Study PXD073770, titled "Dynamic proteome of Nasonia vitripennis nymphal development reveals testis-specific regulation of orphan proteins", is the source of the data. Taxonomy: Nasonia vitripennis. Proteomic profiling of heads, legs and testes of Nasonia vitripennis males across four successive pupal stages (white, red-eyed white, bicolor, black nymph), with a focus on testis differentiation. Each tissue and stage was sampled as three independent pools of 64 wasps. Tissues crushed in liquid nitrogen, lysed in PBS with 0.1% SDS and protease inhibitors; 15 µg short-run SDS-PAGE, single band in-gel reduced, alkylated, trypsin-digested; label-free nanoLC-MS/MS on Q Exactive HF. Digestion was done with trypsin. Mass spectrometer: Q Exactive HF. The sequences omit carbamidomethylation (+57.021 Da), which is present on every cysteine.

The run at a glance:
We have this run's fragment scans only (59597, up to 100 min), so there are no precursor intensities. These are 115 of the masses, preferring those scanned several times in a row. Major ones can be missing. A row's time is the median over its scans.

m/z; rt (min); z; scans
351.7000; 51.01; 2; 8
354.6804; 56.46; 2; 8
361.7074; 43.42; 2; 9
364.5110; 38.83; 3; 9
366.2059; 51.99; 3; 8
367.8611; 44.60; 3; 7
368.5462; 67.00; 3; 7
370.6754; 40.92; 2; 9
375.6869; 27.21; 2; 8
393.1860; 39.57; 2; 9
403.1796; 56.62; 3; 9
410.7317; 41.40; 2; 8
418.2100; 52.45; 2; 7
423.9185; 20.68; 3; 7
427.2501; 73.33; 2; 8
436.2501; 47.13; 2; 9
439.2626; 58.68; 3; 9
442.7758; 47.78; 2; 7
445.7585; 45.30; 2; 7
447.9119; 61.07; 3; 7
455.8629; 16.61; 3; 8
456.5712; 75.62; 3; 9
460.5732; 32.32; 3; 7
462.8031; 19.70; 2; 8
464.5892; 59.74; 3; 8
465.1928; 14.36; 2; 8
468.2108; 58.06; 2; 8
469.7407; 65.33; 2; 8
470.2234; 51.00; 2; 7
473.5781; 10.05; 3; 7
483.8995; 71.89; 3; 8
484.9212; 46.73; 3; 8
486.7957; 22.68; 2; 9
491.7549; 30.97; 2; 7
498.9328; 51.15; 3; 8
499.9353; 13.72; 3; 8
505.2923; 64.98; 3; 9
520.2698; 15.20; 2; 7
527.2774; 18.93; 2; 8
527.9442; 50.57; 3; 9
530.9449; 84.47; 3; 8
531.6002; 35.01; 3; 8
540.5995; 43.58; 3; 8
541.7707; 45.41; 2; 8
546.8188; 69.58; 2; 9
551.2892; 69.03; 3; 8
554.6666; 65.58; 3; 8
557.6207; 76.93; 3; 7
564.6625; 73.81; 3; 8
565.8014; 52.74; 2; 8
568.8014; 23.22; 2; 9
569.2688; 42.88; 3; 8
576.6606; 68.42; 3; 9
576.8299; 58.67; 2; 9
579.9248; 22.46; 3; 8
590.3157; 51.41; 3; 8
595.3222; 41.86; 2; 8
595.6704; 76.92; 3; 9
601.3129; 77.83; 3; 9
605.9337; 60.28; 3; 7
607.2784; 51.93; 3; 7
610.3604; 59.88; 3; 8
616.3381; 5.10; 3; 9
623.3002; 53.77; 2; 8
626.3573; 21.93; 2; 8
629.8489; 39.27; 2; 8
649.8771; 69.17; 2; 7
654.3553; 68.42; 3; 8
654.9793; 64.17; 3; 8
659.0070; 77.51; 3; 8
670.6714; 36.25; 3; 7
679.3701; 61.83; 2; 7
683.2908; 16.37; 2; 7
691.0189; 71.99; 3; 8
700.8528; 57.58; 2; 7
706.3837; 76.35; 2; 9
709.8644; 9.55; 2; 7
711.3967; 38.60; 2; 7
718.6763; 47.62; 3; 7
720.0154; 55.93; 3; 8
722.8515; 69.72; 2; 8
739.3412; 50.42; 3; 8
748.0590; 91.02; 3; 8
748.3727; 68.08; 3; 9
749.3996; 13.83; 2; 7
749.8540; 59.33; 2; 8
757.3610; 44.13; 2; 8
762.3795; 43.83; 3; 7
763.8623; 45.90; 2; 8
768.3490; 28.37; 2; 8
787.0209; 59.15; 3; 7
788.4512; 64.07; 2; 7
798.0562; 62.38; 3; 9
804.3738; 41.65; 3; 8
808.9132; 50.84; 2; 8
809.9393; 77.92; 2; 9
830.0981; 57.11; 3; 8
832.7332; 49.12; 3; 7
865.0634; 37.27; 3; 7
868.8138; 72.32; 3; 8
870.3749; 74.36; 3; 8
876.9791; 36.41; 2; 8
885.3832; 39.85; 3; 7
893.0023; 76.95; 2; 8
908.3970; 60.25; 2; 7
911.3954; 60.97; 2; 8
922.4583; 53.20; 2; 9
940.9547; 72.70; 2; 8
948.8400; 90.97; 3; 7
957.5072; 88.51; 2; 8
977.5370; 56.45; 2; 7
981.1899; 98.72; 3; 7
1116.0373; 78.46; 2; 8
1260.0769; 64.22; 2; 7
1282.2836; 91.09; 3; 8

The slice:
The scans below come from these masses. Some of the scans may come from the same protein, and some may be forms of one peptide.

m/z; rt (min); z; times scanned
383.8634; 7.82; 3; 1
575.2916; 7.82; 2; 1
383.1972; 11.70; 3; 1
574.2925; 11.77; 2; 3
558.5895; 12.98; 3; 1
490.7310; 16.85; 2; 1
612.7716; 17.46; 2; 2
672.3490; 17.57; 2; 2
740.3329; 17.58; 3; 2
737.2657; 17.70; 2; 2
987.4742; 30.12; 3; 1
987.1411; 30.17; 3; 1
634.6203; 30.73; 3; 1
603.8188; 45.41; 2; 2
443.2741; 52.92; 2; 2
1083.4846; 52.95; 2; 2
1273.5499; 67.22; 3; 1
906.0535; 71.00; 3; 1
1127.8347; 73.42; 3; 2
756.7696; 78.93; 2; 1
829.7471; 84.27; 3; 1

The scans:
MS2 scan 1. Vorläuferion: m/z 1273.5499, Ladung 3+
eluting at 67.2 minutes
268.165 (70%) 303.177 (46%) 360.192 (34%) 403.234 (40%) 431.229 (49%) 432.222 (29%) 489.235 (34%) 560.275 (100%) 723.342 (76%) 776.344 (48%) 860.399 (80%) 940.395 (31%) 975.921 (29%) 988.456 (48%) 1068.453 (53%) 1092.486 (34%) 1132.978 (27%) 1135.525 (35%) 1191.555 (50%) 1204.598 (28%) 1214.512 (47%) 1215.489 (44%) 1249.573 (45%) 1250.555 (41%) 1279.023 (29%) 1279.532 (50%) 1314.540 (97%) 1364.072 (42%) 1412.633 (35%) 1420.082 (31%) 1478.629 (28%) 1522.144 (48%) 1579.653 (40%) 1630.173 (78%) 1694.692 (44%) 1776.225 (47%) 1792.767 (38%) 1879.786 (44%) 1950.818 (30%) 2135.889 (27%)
Possible sequences:
#1 APVYETDSTQVAEYEGGAASGCYYNFQHYQEGAR (secure, 99%)
Protein: VWFC domain-containing protein (A0A7M7IMN5)
Ions assigned:
- 268.165: b3+
- 303.177: y3+
- 360.192: internal-PVY
- 403.234: a4+
- 431.229: b4+
- 432.222: y4+
- 489.235: internal-PVYE
- 560.275: b5+
- 723.342: y6+
- 776.344: b7+
- 860.399: y7+
- 940.395: y15++
- 975.921: y16++
- 988.456: y8+
- 1068.453: y19++
- 1092.486: b10+
- 1132.978: y20++
- 1135.525: y9+
- 1191.555: b11+
- 1214.512: y21++
- 1249.573: y10+
- 1279.023: y22++
- 1279.532: y22++ M+1
- 1314.540: y23++
- 1364.072: y24++
- 1412.633: y11+
- 1478.629: y26++
- 1522.144: y27++
- 1579.653: y28++
- 1630.173: b29++
- 1694.692: y30++
- 1776.225: y31++
- 1792.767: y14+
- 1879.786: y15+
- 1950.818: y16+
- 2135.889: y19+

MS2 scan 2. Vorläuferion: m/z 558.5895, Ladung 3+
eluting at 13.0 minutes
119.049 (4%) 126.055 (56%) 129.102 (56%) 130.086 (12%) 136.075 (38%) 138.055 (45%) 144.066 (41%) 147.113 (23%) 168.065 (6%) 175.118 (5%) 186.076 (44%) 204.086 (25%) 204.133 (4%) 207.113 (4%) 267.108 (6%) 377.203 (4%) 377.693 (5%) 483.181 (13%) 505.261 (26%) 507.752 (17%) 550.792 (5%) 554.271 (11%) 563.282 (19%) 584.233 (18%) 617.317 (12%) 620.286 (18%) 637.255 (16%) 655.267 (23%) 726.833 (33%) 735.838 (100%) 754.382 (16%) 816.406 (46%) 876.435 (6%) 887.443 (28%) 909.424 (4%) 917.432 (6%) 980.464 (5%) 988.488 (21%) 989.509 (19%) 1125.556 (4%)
Possible sequences:
#1 SEEHTAPVDGATEK and O-linked sugar of composition HexNAc1 (+203.079 Da), position not fixed by the fragments (probable, 90%)
Protein: VWFC domain-containing protein (A0A7M7IMN5)
Ions assigned:
- 129.102: y1-H2O+
- 130.086: y1-NH3+
- 138.055: HexNAc fragment oxonium
- 144.066: HexNAc fragment oxonium
- 147.113: y1+
- 168.065: HexNAc-2H2O oxonium
- 186.076: HexNAc-H2O oxonium
- 204.086: HexNAc oxonium
- 267.108: internal-EH
- 377.203: y3+
- 483.181: b4+
- 505.261: y5+
- 554.271: y11-H2O++
- 563.282: y11++
- 584.233: b5+
- 620.286: y6+
- 637.255: b6-H2O+
- 655.267: b6+
- 735.838: Y0++
- 816.406: y8+
- 887.443: y9+
- 988.488: y10+
- 1125.556: y11+

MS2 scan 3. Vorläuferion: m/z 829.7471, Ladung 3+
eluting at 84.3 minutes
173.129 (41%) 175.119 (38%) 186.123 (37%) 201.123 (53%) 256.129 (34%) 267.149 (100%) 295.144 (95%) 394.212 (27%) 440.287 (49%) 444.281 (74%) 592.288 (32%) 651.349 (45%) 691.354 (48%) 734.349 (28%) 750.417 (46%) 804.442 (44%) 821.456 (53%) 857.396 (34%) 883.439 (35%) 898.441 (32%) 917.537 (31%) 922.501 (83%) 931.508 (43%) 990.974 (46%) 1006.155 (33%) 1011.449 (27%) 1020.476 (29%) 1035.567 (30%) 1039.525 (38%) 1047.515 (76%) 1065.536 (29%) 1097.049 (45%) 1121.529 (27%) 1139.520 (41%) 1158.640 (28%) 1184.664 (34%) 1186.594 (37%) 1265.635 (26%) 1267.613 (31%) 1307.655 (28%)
Possible sequences:
#1 FFVLDEADGLLKQNYGEMIER (probable, 90%)
Protein: ATP-dependent RNA helicase (100122509, A0A7M7H922)
Ions assigned:
- 175.119: y1+
- 267.149: a2+
- 295.144: b2+
- 394.212: b3+
- 734.349: y6+
- 990.974: y17++
- 1011.449: y8+
- 1047.515: y18++
- 1097.049: y19++
- 1139.520: y9+
- 1267.613: y10+

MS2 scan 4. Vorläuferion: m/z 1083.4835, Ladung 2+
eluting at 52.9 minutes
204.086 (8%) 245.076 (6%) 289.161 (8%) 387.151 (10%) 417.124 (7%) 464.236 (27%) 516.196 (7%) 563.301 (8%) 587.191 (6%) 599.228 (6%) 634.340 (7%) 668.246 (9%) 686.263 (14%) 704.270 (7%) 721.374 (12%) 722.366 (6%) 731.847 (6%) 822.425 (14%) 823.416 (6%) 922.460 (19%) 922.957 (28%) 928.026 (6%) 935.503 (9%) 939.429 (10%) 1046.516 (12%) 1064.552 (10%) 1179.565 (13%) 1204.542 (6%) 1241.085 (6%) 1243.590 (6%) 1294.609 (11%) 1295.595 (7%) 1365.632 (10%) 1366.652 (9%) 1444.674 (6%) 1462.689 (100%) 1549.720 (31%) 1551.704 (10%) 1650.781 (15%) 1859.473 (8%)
Possible sequences:
#1 VGDDETSPADDELTSAVSTEK (secure, 99%)
Protein: VWFC domain-containing protein (A0A7M7IMN5)
Ions assigned:
- 245.076: internal-DE
- 387.151: b4+
- 417.124: internal-GDDE
- 464.236: y4+
- 516.196: b5+
- 563.301: y5+
- 599.228: b6-H2O+
- 634.340: y6+
- 686.263: b7-H2O+
- 704.270: b7+
- 721.374: y7+
- 731.847: y14++
- 822.425: y8+
- 935.503: y9+
- 939.429: y18-NH3++
- 1046.516: y10-H2O+
- 1064.552: y10+
- 1179.565: y11+
- 1294.609: y12+
- 1365.632: y13+
- 1444.674: y14-H2O+
- 1462.689: y14+
- 1549.720: y15+
- 1650.781: y16+

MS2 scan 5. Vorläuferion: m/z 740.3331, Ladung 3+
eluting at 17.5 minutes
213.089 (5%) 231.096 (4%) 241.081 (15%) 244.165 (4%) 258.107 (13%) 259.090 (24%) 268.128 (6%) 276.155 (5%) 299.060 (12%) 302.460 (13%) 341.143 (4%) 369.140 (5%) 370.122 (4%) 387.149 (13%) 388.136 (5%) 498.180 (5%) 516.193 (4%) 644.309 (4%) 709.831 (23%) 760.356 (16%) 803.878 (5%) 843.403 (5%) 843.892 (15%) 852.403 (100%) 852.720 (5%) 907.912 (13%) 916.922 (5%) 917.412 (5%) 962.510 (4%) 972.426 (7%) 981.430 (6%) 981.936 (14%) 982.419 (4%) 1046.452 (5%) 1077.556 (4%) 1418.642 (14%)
Possible sequences:
#1 GAEEEPSTPEDDKSKVDEEK (secure, 99%)
Protein: VWFC domain-containing protein (A0A7M7IMN5)
Ions assigned:
- 231.096: internal-EE-CO
- 241.081: internal-EE-H2O
- 258.107: b3+
- 259.090: internal-EE
- 276.155: y2+
- 369.140: b4-H2O+
- 370.122: internal-EEE-H2O
- 387.149: b4+
- 388.136: internal-EEE
- 498.180: b5-H2O+
- 516.193: b5+
- 709.831: y12++
- 760.356: y13++
- 803.878: y14++
- 843.403: y15-H2O++
- 843.892: y15-NH3++
- 852.403: y15++
- 907.912: b17++
- 916.922: y16++
- 962.510: y8+
- 972.426: b18++
- 981.430: y17++
- 981.936: y17++ M+1
- 1077.556: y9+
- 1418.642: y12+

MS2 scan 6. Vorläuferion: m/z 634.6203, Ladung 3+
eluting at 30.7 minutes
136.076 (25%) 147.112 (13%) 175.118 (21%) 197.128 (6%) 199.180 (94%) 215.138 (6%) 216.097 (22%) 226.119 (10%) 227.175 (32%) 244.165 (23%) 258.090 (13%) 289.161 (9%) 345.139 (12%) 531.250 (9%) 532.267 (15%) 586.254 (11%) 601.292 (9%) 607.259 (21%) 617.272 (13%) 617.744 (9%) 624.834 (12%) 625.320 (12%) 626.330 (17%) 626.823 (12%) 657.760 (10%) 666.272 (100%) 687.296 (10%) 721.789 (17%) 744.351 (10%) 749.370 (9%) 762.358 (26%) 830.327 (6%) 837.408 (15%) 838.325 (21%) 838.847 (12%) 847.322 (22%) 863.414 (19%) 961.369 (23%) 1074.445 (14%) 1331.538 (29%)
Possible sequences:
#1 IITNEPCLNCTCHNR (secure, 99%)
Protein: VWFC domain-containing protein (A0A7M7IMN5)
Ions assigned:
- 175.118: y1+
- 197.128: internal-IT-H2O
- 199.180: a2+
- 215.138: internal-IT
- 216.097: internal-TN
- 227.175: b2+
- 258.090: internal-PC
- 289.161: y2+
- 345.139: internal-TNE
- 586.254: y4+
- 617.744: y9++
- 657.760: y10-NH3++
- 666.272: y10++
- 687.296: y5+
- 721.789: y11-H2O++
- 847.322: y6+
- 961.369: y7+
- 1074.445: y8+
- 1331.538: y10+

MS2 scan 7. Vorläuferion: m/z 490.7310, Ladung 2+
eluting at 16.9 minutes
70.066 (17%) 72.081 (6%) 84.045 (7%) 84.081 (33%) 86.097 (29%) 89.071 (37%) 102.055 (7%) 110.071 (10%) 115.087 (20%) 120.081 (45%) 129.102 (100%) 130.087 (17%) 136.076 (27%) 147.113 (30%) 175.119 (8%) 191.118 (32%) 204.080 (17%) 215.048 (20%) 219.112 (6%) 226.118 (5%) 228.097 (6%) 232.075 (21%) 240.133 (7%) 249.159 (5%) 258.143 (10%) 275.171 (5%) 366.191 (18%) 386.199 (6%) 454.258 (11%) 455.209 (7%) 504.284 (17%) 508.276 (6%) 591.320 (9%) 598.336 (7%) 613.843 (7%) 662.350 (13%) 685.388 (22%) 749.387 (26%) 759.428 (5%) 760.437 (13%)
Possible sequences:
#1 ACSASPM[Oxidation]LK (secure, 99%)
Protein: VWFC domain-containing protein (A0A7M7IMN5)
Ions assigned:
- 70.066: imm(P)
- 84.081: imm(K-NH3)
- 86.097: imm(L/I)
- 129.102: y1-H2O+
- 130.087: y1-NH3+
- 147.113: y1+
- 204.080: a2+
- 232.075: b2+
- 366.191: y7-H2O++
- 455.209: y8++
- 504.284: y4+
- 591.320: y5+
- 662.350: y6+
- 685.388: y7-CH4SO+
- 749.387: y7+

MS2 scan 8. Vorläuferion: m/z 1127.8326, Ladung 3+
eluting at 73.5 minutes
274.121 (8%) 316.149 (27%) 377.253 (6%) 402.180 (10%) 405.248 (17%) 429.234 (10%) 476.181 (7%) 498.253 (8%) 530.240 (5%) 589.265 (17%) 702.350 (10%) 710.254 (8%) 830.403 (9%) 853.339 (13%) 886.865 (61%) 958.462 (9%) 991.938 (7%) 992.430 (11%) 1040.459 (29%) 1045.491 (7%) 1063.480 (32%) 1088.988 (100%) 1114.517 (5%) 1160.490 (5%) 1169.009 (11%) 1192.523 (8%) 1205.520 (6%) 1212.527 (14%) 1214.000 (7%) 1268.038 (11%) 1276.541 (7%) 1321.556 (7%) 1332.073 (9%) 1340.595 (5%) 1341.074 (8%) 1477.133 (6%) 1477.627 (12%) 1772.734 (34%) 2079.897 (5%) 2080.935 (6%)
Possible sequences:
#1 SDIICLQQSCPPPIPGCHEEPIGGFCCPR (secure, 99%)
Protein: VWFC domain-containing protein (A0A7M7IMN5)
Ions assigned:
- 274.121: internal-IC
- 316.149: b3+
- 402.180: internal-CLQ
- 405.248: internal-PPPI
- 429.234: b4+
- 530.240: internal-CLQQ
- 589.265: b5+
- 702.350: b6+
- 710.254: internal-PGCHEE
- 830.403: b7+
- 853.339: y7+
- 886.865: y15++
- 958.462: b8+
- 991.938: y17++
- 1040.459: y18++
- 1045.491: b9+
- 1063.480: y9+
- 1088.988: y19++
- 1160.490: y20-NH3++
- 1169.009: y20++
- 1192.523: y10+
- 1205.520: b10+
- 1212.527: y21++
- 1268.038: y22-NH3++
- 1276.541: y22++
- 1321.556: y11+
- 1332.073: y23-NH3++
- 1340.595: y23++
- 1477.133: y25++
- 1477.627: y25++ M+1
- 1772.734: y15+
- 2079.897: y18+

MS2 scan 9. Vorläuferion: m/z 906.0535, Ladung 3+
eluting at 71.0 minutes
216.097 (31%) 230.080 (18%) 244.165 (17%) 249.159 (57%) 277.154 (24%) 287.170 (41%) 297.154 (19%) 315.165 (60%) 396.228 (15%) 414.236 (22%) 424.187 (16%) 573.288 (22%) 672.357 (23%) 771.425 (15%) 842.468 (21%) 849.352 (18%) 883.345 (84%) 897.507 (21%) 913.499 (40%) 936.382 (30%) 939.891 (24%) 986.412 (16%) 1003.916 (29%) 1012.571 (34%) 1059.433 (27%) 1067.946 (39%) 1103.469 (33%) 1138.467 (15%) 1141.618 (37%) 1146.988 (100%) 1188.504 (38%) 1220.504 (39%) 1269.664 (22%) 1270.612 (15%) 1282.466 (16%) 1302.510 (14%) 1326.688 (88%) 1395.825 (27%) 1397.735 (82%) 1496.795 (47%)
Possible sequences:
#1 IYM[Oxidation]SAQQIPRDDACDFCFCFR (probable, 90%)
Protein: VWFC domain-containing protein (A0A7M7IMN5)
Ions assigned:
- 249.159: a2+
- 277.154: b2+
- 424.187: b3+
- 883.345: y13++
- 936.382: y6+
- 939.891: y14++
- 1003.916: y15++
- 1059.433: y16-NH3++
- 1067.946: y16++
- 1103.469: y17++
- 1138.467: y18-NH3++
- 1146.988: y18++
- 1188.504: y19-CH4SO++
- 1220.504: y19++
- 1282.466: y9+
Looks chimeric with: SAGVVAGQEVAAVVAEEPK (2+, m/z 905.98): b3+ 216.097, y2+ 244.165, b4+ 315.165, b5+ 414.236, y5+ 573.288, y6+ 672.357, y7+ 771.425, y9+ 913.499, y10+ 1012.571, y12+ 1269.664, y13+ 1326.688, y15+ 1496.795

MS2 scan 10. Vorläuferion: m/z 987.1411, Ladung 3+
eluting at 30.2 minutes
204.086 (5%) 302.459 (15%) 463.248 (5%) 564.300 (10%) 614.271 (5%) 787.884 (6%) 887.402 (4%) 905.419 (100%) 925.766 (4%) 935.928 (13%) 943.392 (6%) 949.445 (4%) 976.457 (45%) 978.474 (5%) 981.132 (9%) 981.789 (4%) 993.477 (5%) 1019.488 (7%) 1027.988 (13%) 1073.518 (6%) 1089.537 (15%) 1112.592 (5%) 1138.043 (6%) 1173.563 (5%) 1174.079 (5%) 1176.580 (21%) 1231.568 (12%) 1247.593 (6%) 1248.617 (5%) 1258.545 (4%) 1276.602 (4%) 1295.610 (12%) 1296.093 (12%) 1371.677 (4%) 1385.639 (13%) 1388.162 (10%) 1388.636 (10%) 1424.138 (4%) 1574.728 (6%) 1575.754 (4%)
Possible sequences:
#1 IAGQEDAEEGKEKPTEASLAPEDTTQSK (secure, 99%)
Protein: VWFC domain-containing protein (A0A7M7IMN5)
Ions assigned:
- 463.248: y4+
- 564.300: y5+
- 614.271: b6+
- 787.884: y15++
- 887.402: y8-H2O+
- 905.419: y8+
- 935.928: b18++
- 943.392: b9+
- 976.457: y9+
- 981.132: precursor-H2O+++
- 1019.488: b20-NH3++
- 1027.988: b20++
- 1073.518: y20++
- 1089.537: y10+
- 1138.043: y21++
- 1173.563: y22++
- 1176.580: y11+
- 1247.593: y12+
- 1295.610: y24++
- 1385.639: b13+
- 1388.162: y26++
- 1574.728: y15+

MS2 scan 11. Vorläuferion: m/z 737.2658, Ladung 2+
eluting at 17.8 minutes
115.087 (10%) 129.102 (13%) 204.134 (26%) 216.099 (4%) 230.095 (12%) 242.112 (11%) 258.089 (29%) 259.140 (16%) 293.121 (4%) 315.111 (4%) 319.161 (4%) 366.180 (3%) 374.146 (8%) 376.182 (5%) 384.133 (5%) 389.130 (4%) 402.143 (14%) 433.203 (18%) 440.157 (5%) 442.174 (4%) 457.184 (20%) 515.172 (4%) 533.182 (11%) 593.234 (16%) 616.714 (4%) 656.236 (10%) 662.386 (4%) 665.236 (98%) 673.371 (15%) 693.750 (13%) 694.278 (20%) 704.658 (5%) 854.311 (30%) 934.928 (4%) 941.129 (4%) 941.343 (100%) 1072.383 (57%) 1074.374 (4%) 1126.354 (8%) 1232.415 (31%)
Possible sequences:
#1 SGPCMSCTCGGDGK (secure, 99%)
Protein: VWFC domain-containing protein (A0A7M7IMN5)
Ions assigned:
- 129.102: y1-H2O+
- 204.134: y2+
- 230.095: internal-PC-CO
- 242.112: b3+
- 258.089: internal-PC
- 315.111: internal-GPC
- 319.161: y3+
- 374.146: a4+
- 376.182: y4+
- 384.133: b4-H2O+
- 389.130: internal-PCM
- 402.143: b4+
- 433.203: y5+
- 515.172: b5-H2O+
- 533.182: b5+
- 593.234: y6+
- 616.714: y11++
- 656.236: y12-H2O++
- 665.236: y12++
- 693.750: y13++
- 694.278: y7+
- 854.311: y8+
- 941.343: y9+
- 1072.383: y10+
- 1232.415: y11+

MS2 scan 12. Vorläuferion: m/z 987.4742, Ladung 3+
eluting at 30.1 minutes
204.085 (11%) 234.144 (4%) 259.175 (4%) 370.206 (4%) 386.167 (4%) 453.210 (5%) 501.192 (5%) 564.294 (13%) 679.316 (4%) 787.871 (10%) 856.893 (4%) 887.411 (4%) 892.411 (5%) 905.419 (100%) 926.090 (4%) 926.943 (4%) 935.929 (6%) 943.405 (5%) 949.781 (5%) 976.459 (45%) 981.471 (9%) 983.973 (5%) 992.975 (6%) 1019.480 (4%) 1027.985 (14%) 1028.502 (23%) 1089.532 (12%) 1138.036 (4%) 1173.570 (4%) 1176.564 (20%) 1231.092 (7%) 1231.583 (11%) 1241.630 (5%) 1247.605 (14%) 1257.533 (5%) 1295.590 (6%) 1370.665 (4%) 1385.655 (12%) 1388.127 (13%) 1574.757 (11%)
Possible sequences:
#1 IAGQEDAEEGKEKPTEASLAPEDTTQSK via the M+1 peak (secure, 99%)
Protein: VWFC domain-containing protein (A0A7M7IMN5)
Ions assigned:
- 234.144: y2+
- 370.206: b4+
- 453.210: y8++
- 564.294: y5+
- 679.316: y6+
- 787.871: y15++
- 856.893: b16++
- 887.411: y8-H2O+
- 892.411: b17++
- 905.419: y8+
- 926.943: b18-H2O++
- 935.929: b18++
- 943.405: b9+
- 976.459: y9+
- 981.471: precursor-NH3+++
- 983.973: b19-NH3++
- 1019.480: b20-NH3++
- 1027.985: b20++
- 1089.532: y10+
- 1138.036: y21++
- 1173.570: y22++
- 1176.564: y11+
- 1231.092: y23++
- 1247.605: y12+
- 1257.533: b12+
- 1295.590: y24++
- 1385.655: b13+
- 1388.127: y26++
- 1574.757: y15+

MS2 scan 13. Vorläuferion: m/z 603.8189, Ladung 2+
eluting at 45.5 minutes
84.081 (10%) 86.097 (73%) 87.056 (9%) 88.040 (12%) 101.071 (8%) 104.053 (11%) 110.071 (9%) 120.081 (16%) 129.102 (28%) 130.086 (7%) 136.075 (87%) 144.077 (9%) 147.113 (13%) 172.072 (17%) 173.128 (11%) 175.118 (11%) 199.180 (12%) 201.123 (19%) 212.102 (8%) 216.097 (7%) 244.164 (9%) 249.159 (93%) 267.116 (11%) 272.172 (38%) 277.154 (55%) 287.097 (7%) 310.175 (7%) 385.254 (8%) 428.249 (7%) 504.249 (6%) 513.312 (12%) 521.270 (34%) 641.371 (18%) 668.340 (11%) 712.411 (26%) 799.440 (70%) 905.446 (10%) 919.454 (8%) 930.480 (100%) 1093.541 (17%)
Possible sequences:
#1 IYMSAQQIPR (secure, 99%)
Protein: VWFC domain-containing protein (A0A7M7IMN5)
Ions assigned:
- 86.097: imm(L/I)
- 101.071: imm(Q)
- 104.053: imm(M)
- 136.075: imm(Y)
- 175.118: y1+
- 249.159: a2+
- 272.172: y2+
- 277.154: b2+
- 385.254: y3+
- 513.312: y4+
- 641.371: y5+
- 712.411: y6+
- 799.440: y7+
- 930.480: y8+
- 1093.541: y9+

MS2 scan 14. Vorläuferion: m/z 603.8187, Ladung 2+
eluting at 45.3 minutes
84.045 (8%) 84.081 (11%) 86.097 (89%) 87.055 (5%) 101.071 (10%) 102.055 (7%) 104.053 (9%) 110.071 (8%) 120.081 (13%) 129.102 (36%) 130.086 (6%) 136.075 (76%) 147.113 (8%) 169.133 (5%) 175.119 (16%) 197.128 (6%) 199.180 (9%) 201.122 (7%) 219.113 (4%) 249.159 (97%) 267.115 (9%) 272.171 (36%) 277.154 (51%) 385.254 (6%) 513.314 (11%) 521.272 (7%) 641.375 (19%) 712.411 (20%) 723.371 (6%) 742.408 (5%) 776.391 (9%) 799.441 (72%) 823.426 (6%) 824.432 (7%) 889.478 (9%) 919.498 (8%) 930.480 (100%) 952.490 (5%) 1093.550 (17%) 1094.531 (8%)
Same precursor as scan 13 and at about the same time. Shared peaks include that scan's y2+, y3+, y4+, y5+, y6+, y7+, y8+ and y9+.
Possible sequences:
#1 IYMSAQQIPR (secure, 99%)
Protein: VWFC domain-containing protein (A0A7M7IMN5)
Ions assigned:
- 84.045: imm(Q-NH3)
- 86.097: imm(L/I)
- 101.071: imm(Q)
- 104.053: imm(M)
- 136.075: imm(Y)
- 175.119: y1+
- 249.159: a2+
- 272.171: y2+
- 277.154: b2+
- 385.254: y3+
- 513.314: y4+
- 641.375: y5+
- 712.411: y6+
- 799.441: y7+
- 930.480: y8+
- 1093.550: y9+

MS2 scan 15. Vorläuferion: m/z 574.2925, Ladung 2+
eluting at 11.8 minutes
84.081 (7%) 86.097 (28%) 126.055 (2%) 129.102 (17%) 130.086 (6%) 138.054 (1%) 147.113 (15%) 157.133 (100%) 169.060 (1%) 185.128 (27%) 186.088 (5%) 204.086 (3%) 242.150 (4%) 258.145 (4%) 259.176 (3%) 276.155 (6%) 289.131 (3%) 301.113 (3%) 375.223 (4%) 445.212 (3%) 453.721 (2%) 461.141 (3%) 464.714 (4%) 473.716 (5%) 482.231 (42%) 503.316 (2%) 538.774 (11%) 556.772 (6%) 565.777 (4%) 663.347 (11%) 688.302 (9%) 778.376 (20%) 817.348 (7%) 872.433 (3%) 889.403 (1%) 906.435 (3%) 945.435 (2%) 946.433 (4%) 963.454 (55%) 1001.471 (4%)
Possible sequences:
#1 AIGQDCKVEK (secure, 99%)
Protein: VWFC domain-containing protein (A0A7M7IMN5)
Ions assigned:
- 84.081: imm(K-NH3)
- 86.097: imm(L/I)
- 129.102: y1-H2O+
- 130.086: y1-NH3+
- 147.113: y1+
- 157.133: a2+
- 185.128: b2+
- 186.088: internal-GQ
- 242.150: b3+
- 258.145: y2-H2O+
- 276.155: y2+
- 289.131: internal-CK
- 301.113: internal-GQD
- 375.223: y3+
- 445.212: y7-NH3++
- 453.721: y7++
- 473.716: y8-NH3++
- 482.231: y8++
- 503.316: y4+
- 538.774: y9++
- 565.777: precursor-NH3++
- 663.347: y5+
- 778.376: y6+
- 872.433: b8+
- 889.403: y7-NH3+
- 906.435: y7+
- 946.433: y8-NH3+
- 963.454: y8+
- 1001.471: b9+

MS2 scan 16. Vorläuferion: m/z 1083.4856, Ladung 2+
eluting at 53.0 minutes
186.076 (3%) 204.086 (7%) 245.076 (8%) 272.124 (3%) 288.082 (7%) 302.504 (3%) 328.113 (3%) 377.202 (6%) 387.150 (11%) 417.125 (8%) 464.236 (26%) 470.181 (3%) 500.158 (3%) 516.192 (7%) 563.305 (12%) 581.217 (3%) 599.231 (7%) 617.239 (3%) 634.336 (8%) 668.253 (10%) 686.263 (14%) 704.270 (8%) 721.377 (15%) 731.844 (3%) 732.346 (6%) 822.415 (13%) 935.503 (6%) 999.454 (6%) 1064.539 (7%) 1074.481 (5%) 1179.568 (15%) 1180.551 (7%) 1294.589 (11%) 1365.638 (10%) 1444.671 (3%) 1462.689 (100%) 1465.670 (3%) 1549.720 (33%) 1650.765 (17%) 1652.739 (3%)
Same precursor as scan 4 and at about the same time. The peaks in common include that scan's y10+, y11+, y12+, y13+, y14+, y14++, y15+ and y16+.
Possible sequences:
#1 VGDDETSPADDELTSAVSTEK (secure, 99%)
Protein: VWFC domain-containing protein (A0A7M7IMN5)
Ions assigned:
- 245.076: internal-DE
- 272.124: b3+
- 288.082: internal-GDD
- 377.202: y3+
- 387.150: b4+
- 417.125: internal-GDDE
- 464.236: y4+
- 516.192: b5+
- 563.305: y5+
- 599.231: b6-H2O+
- 617.239: b6+
- 634.336: y6+
- 686.263: b7-H2O+
- 704.270: b7+
- 721.377: y7+
- 731.844: y14++
- 822.415: y8+
- 935.503: y9+
- 1064.539: y10+
- 1074.481: precursor-H2O++
- 1179.568: y11+
- 1294.589: y12+
- 1365.638: y13+
- 1444.671: y14-H2O+
- 1462.689: y14+
- 1549.720: y15+
- 1650.765: y16+

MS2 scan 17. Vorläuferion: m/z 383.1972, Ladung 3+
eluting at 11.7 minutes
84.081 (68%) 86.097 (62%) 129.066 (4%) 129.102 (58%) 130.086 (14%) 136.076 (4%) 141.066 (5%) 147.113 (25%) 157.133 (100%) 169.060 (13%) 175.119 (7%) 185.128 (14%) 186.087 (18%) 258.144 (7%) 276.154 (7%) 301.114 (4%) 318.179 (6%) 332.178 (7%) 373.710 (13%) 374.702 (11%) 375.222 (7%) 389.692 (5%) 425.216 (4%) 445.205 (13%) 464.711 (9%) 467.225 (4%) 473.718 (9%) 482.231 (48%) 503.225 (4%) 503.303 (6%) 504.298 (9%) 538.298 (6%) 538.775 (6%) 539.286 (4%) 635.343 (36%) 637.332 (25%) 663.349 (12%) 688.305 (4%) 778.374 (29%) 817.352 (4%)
Same neutral mass as scan 15, in a different charge state and at about the same time. Recurring here: scan 15's b2+, y1+, y2+, y3+, y5+, y6+, y8++ and y9++.
Possible sequences:
#1 AIGQDCKVEK (secure, 99%)
Protein: VWFC domain-containing protein (A0A7M7IMN5)
Ions assigned:
- 84.081: imm(K-NH3)
- 86.097: imm(L/I)
- 129.102: y1-H2O+
- 130.086: y1-NH3+
- 147.113: y1+
- 157.133: a2+
- 185.128: b2+
- 186.087: internal-GQ
- 258.144: y2-H2O+
- 276.154: y2+
- 301.114: internal-GQD
- 332.178: y5++
- 375.222: y3+
- 389.692: y6++
- 445.205: y7-NH3++
- 467.225: b5-H2O+
- 473.718: y8-NH3++
- 482.231: y8++
- 503.225: internal-DCKV
- 538.775: y9++
- 663.349: y5+
- 778.374: y6+

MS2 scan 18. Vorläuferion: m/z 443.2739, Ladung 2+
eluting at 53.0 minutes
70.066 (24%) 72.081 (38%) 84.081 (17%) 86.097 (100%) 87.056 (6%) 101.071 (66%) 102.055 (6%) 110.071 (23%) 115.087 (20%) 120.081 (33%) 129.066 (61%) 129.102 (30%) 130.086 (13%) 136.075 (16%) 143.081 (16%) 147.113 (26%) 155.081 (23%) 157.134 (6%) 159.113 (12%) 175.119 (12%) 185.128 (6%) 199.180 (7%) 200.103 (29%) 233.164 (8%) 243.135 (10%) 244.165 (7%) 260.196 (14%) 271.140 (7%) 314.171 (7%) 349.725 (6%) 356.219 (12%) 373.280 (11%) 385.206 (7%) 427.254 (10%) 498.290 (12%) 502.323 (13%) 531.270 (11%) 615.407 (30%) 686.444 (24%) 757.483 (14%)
Possible sequences:
#1 GAAALELIK (secure, 99%)
Protein: PCI domain-containing protein (100115735, A0A7M7LV30)
Ions assigned:
- 84.081: imm(K-NH3)
- 86.097: imm(L/I)
- 101.071: a2+
- 102.055: imm(E)
- 115.087: internal-AA-CO
- 129.066: b2+
- 129.102: y1-H2O+
- 130.086: y1-NH3+
- 143.081: internal-AA
- 147.113: y1+
- 157.134: internal-AL-CO
- 185.128: internal-AL
- 200.103: b3+
- 243.135: internal-LE
- 260.196: y2+
- 271.140: b4+
- 314.171: internal-ALE
- 356.219: internal-LEL
- 373.280: y3+
- 385.206: internal-AALE
- 427.254: internal-ALEL
- 502.323: y4+
- 615.407: y5+
- 686.444: y6+
- 757.483: y7+

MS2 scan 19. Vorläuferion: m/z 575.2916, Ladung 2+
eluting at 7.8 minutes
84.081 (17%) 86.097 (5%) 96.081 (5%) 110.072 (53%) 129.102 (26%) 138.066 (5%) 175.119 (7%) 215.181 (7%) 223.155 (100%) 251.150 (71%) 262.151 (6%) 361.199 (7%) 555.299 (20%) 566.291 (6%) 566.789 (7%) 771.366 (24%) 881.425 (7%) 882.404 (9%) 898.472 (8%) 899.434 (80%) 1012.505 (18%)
Possible sequences:
#1 HIQTDGVHSR (secure, 99%)
Protein: ATP-dependent RNA helicase (100122509, A0A7M7H922)
Ions assigned:
- 86.097: imm(L/I)
- 110.072: imm(H)
- 175.119: y1+
- 223.155: a2+
- 251.150: b2+
- 262.151: y2+
- 361.199: b3-H2O+
- 555.299: y5+
- 566.291: precursor-H2O++
- 566.789: precursor-H2O++ M+1
- 771.366: y7+
- 881.425: y8-H2O+
- 882.404: y8-NH3+
- 899.434: y8+
- 1012.505: y9+

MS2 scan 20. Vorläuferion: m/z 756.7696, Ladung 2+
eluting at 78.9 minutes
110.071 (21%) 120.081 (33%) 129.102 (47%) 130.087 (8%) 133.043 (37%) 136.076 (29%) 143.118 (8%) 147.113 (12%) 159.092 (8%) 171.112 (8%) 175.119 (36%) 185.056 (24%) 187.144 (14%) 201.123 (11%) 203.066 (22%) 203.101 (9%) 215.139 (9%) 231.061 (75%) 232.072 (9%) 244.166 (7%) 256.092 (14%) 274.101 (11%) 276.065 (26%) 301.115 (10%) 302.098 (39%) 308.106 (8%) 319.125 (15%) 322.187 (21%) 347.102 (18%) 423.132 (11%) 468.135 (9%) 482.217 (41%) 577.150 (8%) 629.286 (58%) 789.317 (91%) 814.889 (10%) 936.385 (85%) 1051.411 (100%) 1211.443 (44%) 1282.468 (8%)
Possible sequences:
#1 DDACDFCFCFR (secure, 99%)
Protein: VWFC domain-containing protein (A0A7M7IMN5)
Ions assigned:
- 120.081: imm(F)
- 133.043: imm(C(cam))
- 175.119: y1+
- 203.066: a2+
- 231.061: b2+
- 274.101: a3+
- 276.065: internal-CD
- 302.098: b3+
- 308.106: internal-FC
- 322.187: y2+
- 347.102: internal-DAC
- 423.132: internal-CDF
- 468.135: internal-CFC
- 482.217: y3+
- 577.150: b5+
- 629.286: y4+
- 789.317: y5+
- 936.385: y6+
- 1051.411: y7+
- 1211.443: y8+
- 1282.468: y9+

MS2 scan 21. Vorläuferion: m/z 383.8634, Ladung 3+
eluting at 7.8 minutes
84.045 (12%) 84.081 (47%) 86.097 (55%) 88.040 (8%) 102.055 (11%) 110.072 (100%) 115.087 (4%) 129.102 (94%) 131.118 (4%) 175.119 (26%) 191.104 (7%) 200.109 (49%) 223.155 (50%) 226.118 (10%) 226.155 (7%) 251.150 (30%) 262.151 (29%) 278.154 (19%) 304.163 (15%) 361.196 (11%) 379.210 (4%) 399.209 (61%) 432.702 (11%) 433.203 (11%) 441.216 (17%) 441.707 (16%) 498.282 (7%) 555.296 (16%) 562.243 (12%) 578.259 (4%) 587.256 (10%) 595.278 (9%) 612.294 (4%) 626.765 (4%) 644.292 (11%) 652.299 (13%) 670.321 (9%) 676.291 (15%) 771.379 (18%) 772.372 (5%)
Same neutral mass as scan 19, at another charge and at about the same time. Shared peaks include scan 19's b2+, y1+, y2+, y5+ and y7+.
Possible sequences:
#1 HIQTDGVHSR (secure, 99%)
Protein: ATP-dependent RNA helicase (100122509, A0A7M7H922)
Ions assigned:
- 84.045: imm(Q-NH3)
- 86.097: imm(L/I)
- 88.040: imm(D)
- 110.072: imm(H)
- 175.119: y1+
- 191.104: y3-H2O++
- 200.109: y3++
- 223.155: a2+
- 251.150: b2+
- 262.151: y2+
- 278.154: y5++
- 361.196: b3-H2O+
- 379.210: b3+
- 399.209: y3+
- 441.216: y8-H2O++
- 441.707: y8-NH3++
- 498.282: y4+
- 555.296: y5+
- 578.259: b5-NH3+
- 595.278: b5+
- 652.299: b6+
- 670.321: y6+
- 771.379: y7+

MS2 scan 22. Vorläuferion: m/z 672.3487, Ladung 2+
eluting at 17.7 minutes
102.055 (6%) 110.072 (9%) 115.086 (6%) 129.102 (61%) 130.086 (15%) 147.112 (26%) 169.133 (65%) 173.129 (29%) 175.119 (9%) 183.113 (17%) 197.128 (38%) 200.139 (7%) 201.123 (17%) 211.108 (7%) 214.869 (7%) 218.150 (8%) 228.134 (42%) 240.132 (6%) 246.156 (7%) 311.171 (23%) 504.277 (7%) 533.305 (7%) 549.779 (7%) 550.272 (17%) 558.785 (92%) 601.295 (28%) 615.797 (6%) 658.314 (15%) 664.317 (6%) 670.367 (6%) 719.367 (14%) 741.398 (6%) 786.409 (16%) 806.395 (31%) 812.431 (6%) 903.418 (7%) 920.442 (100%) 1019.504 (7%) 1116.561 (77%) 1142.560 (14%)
Possible sequences:
#1 INPVNSSQSQAAK (secure, 99%)
Protein: ATP-dependent RNA helicase (100122509, A0A7M7H922)
Ions assigned:
- 129.102: y1-H2O+
- 130.086: y1-NH3+
- 147.112: y1+
- 169.133: internal-PV-CO
- 197.128: internal-PV
- 200.139: a2+
- 201.123: y2-NH3+
- 211.108: b2-NH3+
- 218.150: y2+
- 228.134: b2+
- 311.171: internal-NPV
- 504.277: y5+
- 549.779: y11-H2O++
- 550.272: y11-NH3++
- 558.785: y11++
- 719.367: y7+
- 806.395: y8+
- 903.418: y9-NH3+
- 920.442: y9+
- 1019.504: y10+
- 1116.561: y11+

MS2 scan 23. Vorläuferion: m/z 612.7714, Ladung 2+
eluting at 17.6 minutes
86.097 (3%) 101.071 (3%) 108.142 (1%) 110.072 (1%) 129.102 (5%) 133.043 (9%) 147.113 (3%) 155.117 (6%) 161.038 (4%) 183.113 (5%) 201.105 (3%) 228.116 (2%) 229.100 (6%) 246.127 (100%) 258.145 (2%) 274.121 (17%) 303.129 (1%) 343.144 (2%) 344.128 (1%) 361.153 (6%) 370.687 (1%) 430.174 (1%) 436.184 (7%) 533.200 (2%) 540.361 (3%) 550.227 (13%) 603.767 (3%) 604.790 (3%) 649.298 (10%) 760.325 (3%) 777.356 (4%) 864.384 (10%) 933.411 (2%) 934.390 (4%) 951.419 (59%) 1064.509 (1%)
Possible sequences:
#1 CISSQVNCEK (secure, 99%)
Protein: VWFC domain-containing protein (A0A7M7IMN5)
Ions assigned:
- 86.097: imm(L/I)
- 101.071: imm(Q)
- 129.102: y1-H2O+
- 133.043: a1+
- 147.113: y1+
- 246.127: a2+
- 258.145: y2-H2O+
- 274.121: b2+
- 303.129: internal-SSQ
- 343.144: b3-H2O+
- 361.153: b3+
- 430.174: b4-H2O+
- 436.184: y3+
- 533.200: y4-NH3+
- 550.227: y4+
- 603.767: precursor-H2O++
- 649.298: y5+
- 760.325: y6-NH3+
- 777.356: y6+
- 864.384: y7+
- 933.411: y8-H2O+
- 934.390: y8-NH3+
- 951.419: y8+
- 1064.509: y9+

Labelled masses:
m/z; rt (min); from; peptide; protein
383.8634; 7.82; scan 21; HIQTDGVHSR; ATP-dependent RNA helicase (A0A7M7H922)
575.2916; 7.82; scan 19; HIQTDGVHSR; ATP-dependent RNA helicase (A0A7M7H922)
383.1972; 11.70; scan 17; AIGQDCKVEK; VWFC domain-containing protein (A0A7M7IMN5)
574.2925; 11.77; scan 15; AIGQDCKVEK; VWFC domain-containing protein (A0A7M7IMN5)
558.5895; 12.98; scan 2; SEEHTAPVDGATEK with O-linked sugar of composition HexNAc1 (+203.079 Da); the site is not settled; VWFC domain-containing protein (A0A7M7IMN5)
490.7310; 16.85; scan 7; ACSASPM[Oxidation]LK; VWFC domain-containing protein (A0A7M7IMN5)
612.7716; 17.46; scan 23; CISSQVNCEK; VWFC domain-containing protein (A0A7M7IMN5)
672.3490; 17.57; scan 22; INPVNSSQSQAAK; ATP-dependent RNA helicase (A0A7M7H922)
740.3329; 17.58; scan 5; GAEEEPSTPEDDKSKVDEEK; VWFC domain-containing protein (A0A7M7IMN5)
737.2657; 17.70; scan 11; SGPCMSCTCGGDGK; VWFC domain-containing protein (A0A7M7IMN5)
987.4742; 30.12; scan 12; IAGQEDAEEGKEKPTEASLAPEDTTQSK via the M+1 peak; VWFC domain-containing protein (A0A7M7IMN5)
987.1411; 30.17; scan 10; IAGQEDAEEGKEKPTEASLAPEDTTQSK; VWFC domain-containing protein (A0A7M7IMN5)
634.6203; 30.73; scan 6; IITNEPCLNCTCHNR; VWFC domain-containing protein (A0A7M7IMN5)
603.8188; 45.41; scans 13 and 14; IYMSAQQIPR; VWFC domain-containing protein (A0A7M7IMN5)
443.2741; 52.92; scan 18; GAAALELIK; PCI domain-containing protein (A0A7M7LV30)
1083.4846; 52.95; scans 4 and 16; VGDDETSPADDELTSAVSTEK; VWFC domain-containing protein (A0A7M7IMN5)
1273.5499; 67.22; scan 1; APVYETDSTQVAEYEGGAASGCYYNFQHYQEGAR; VWFC domain-containing protein (A0A7M7IMN5)
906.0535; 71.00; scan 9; IYM[Oxidation]SAQQIPRDDACDFCFCFR; VWFC domain-containing protein (A0A7M7IMN5)
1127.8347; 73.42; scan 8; SDIICLQQSCPPPIPGCHEEPIGGFCCPR; VWFC domain-containing protein (A0A7M7IMN5)
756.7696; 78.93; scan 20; DDACDFCFCFR; VWFC domain-containing protein (A0A7M7IMN5)
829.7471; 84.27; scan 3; FFVLDEADGLLKQNYGEMIER; ATP-dependent RNA helicase (A0A7M7H922)

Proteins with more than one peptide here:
- Scans 1, 2, 4, 5, 6, 7, 8, 9, 10, 11, 12, 13, 14, 15, 16, 17, 20 and 23: 14 peptides of VWFC domain-containing protein (A0A7M7IMN5). These scans cover residues 30-78, 92-101, 453-480, 519-539, 572-585, 1459-1468, 1608-1627, 2480-2529, 2588-2601 and 2608-2616 of its 2629 residues.
- Scans 3, 19, 21 and 22: 3 peptides of ATP-dependent RNA helicase (100122509, A0A7M7H922). These scans cover residues 267-279, 368-388 and 464-473 of its 730 residues.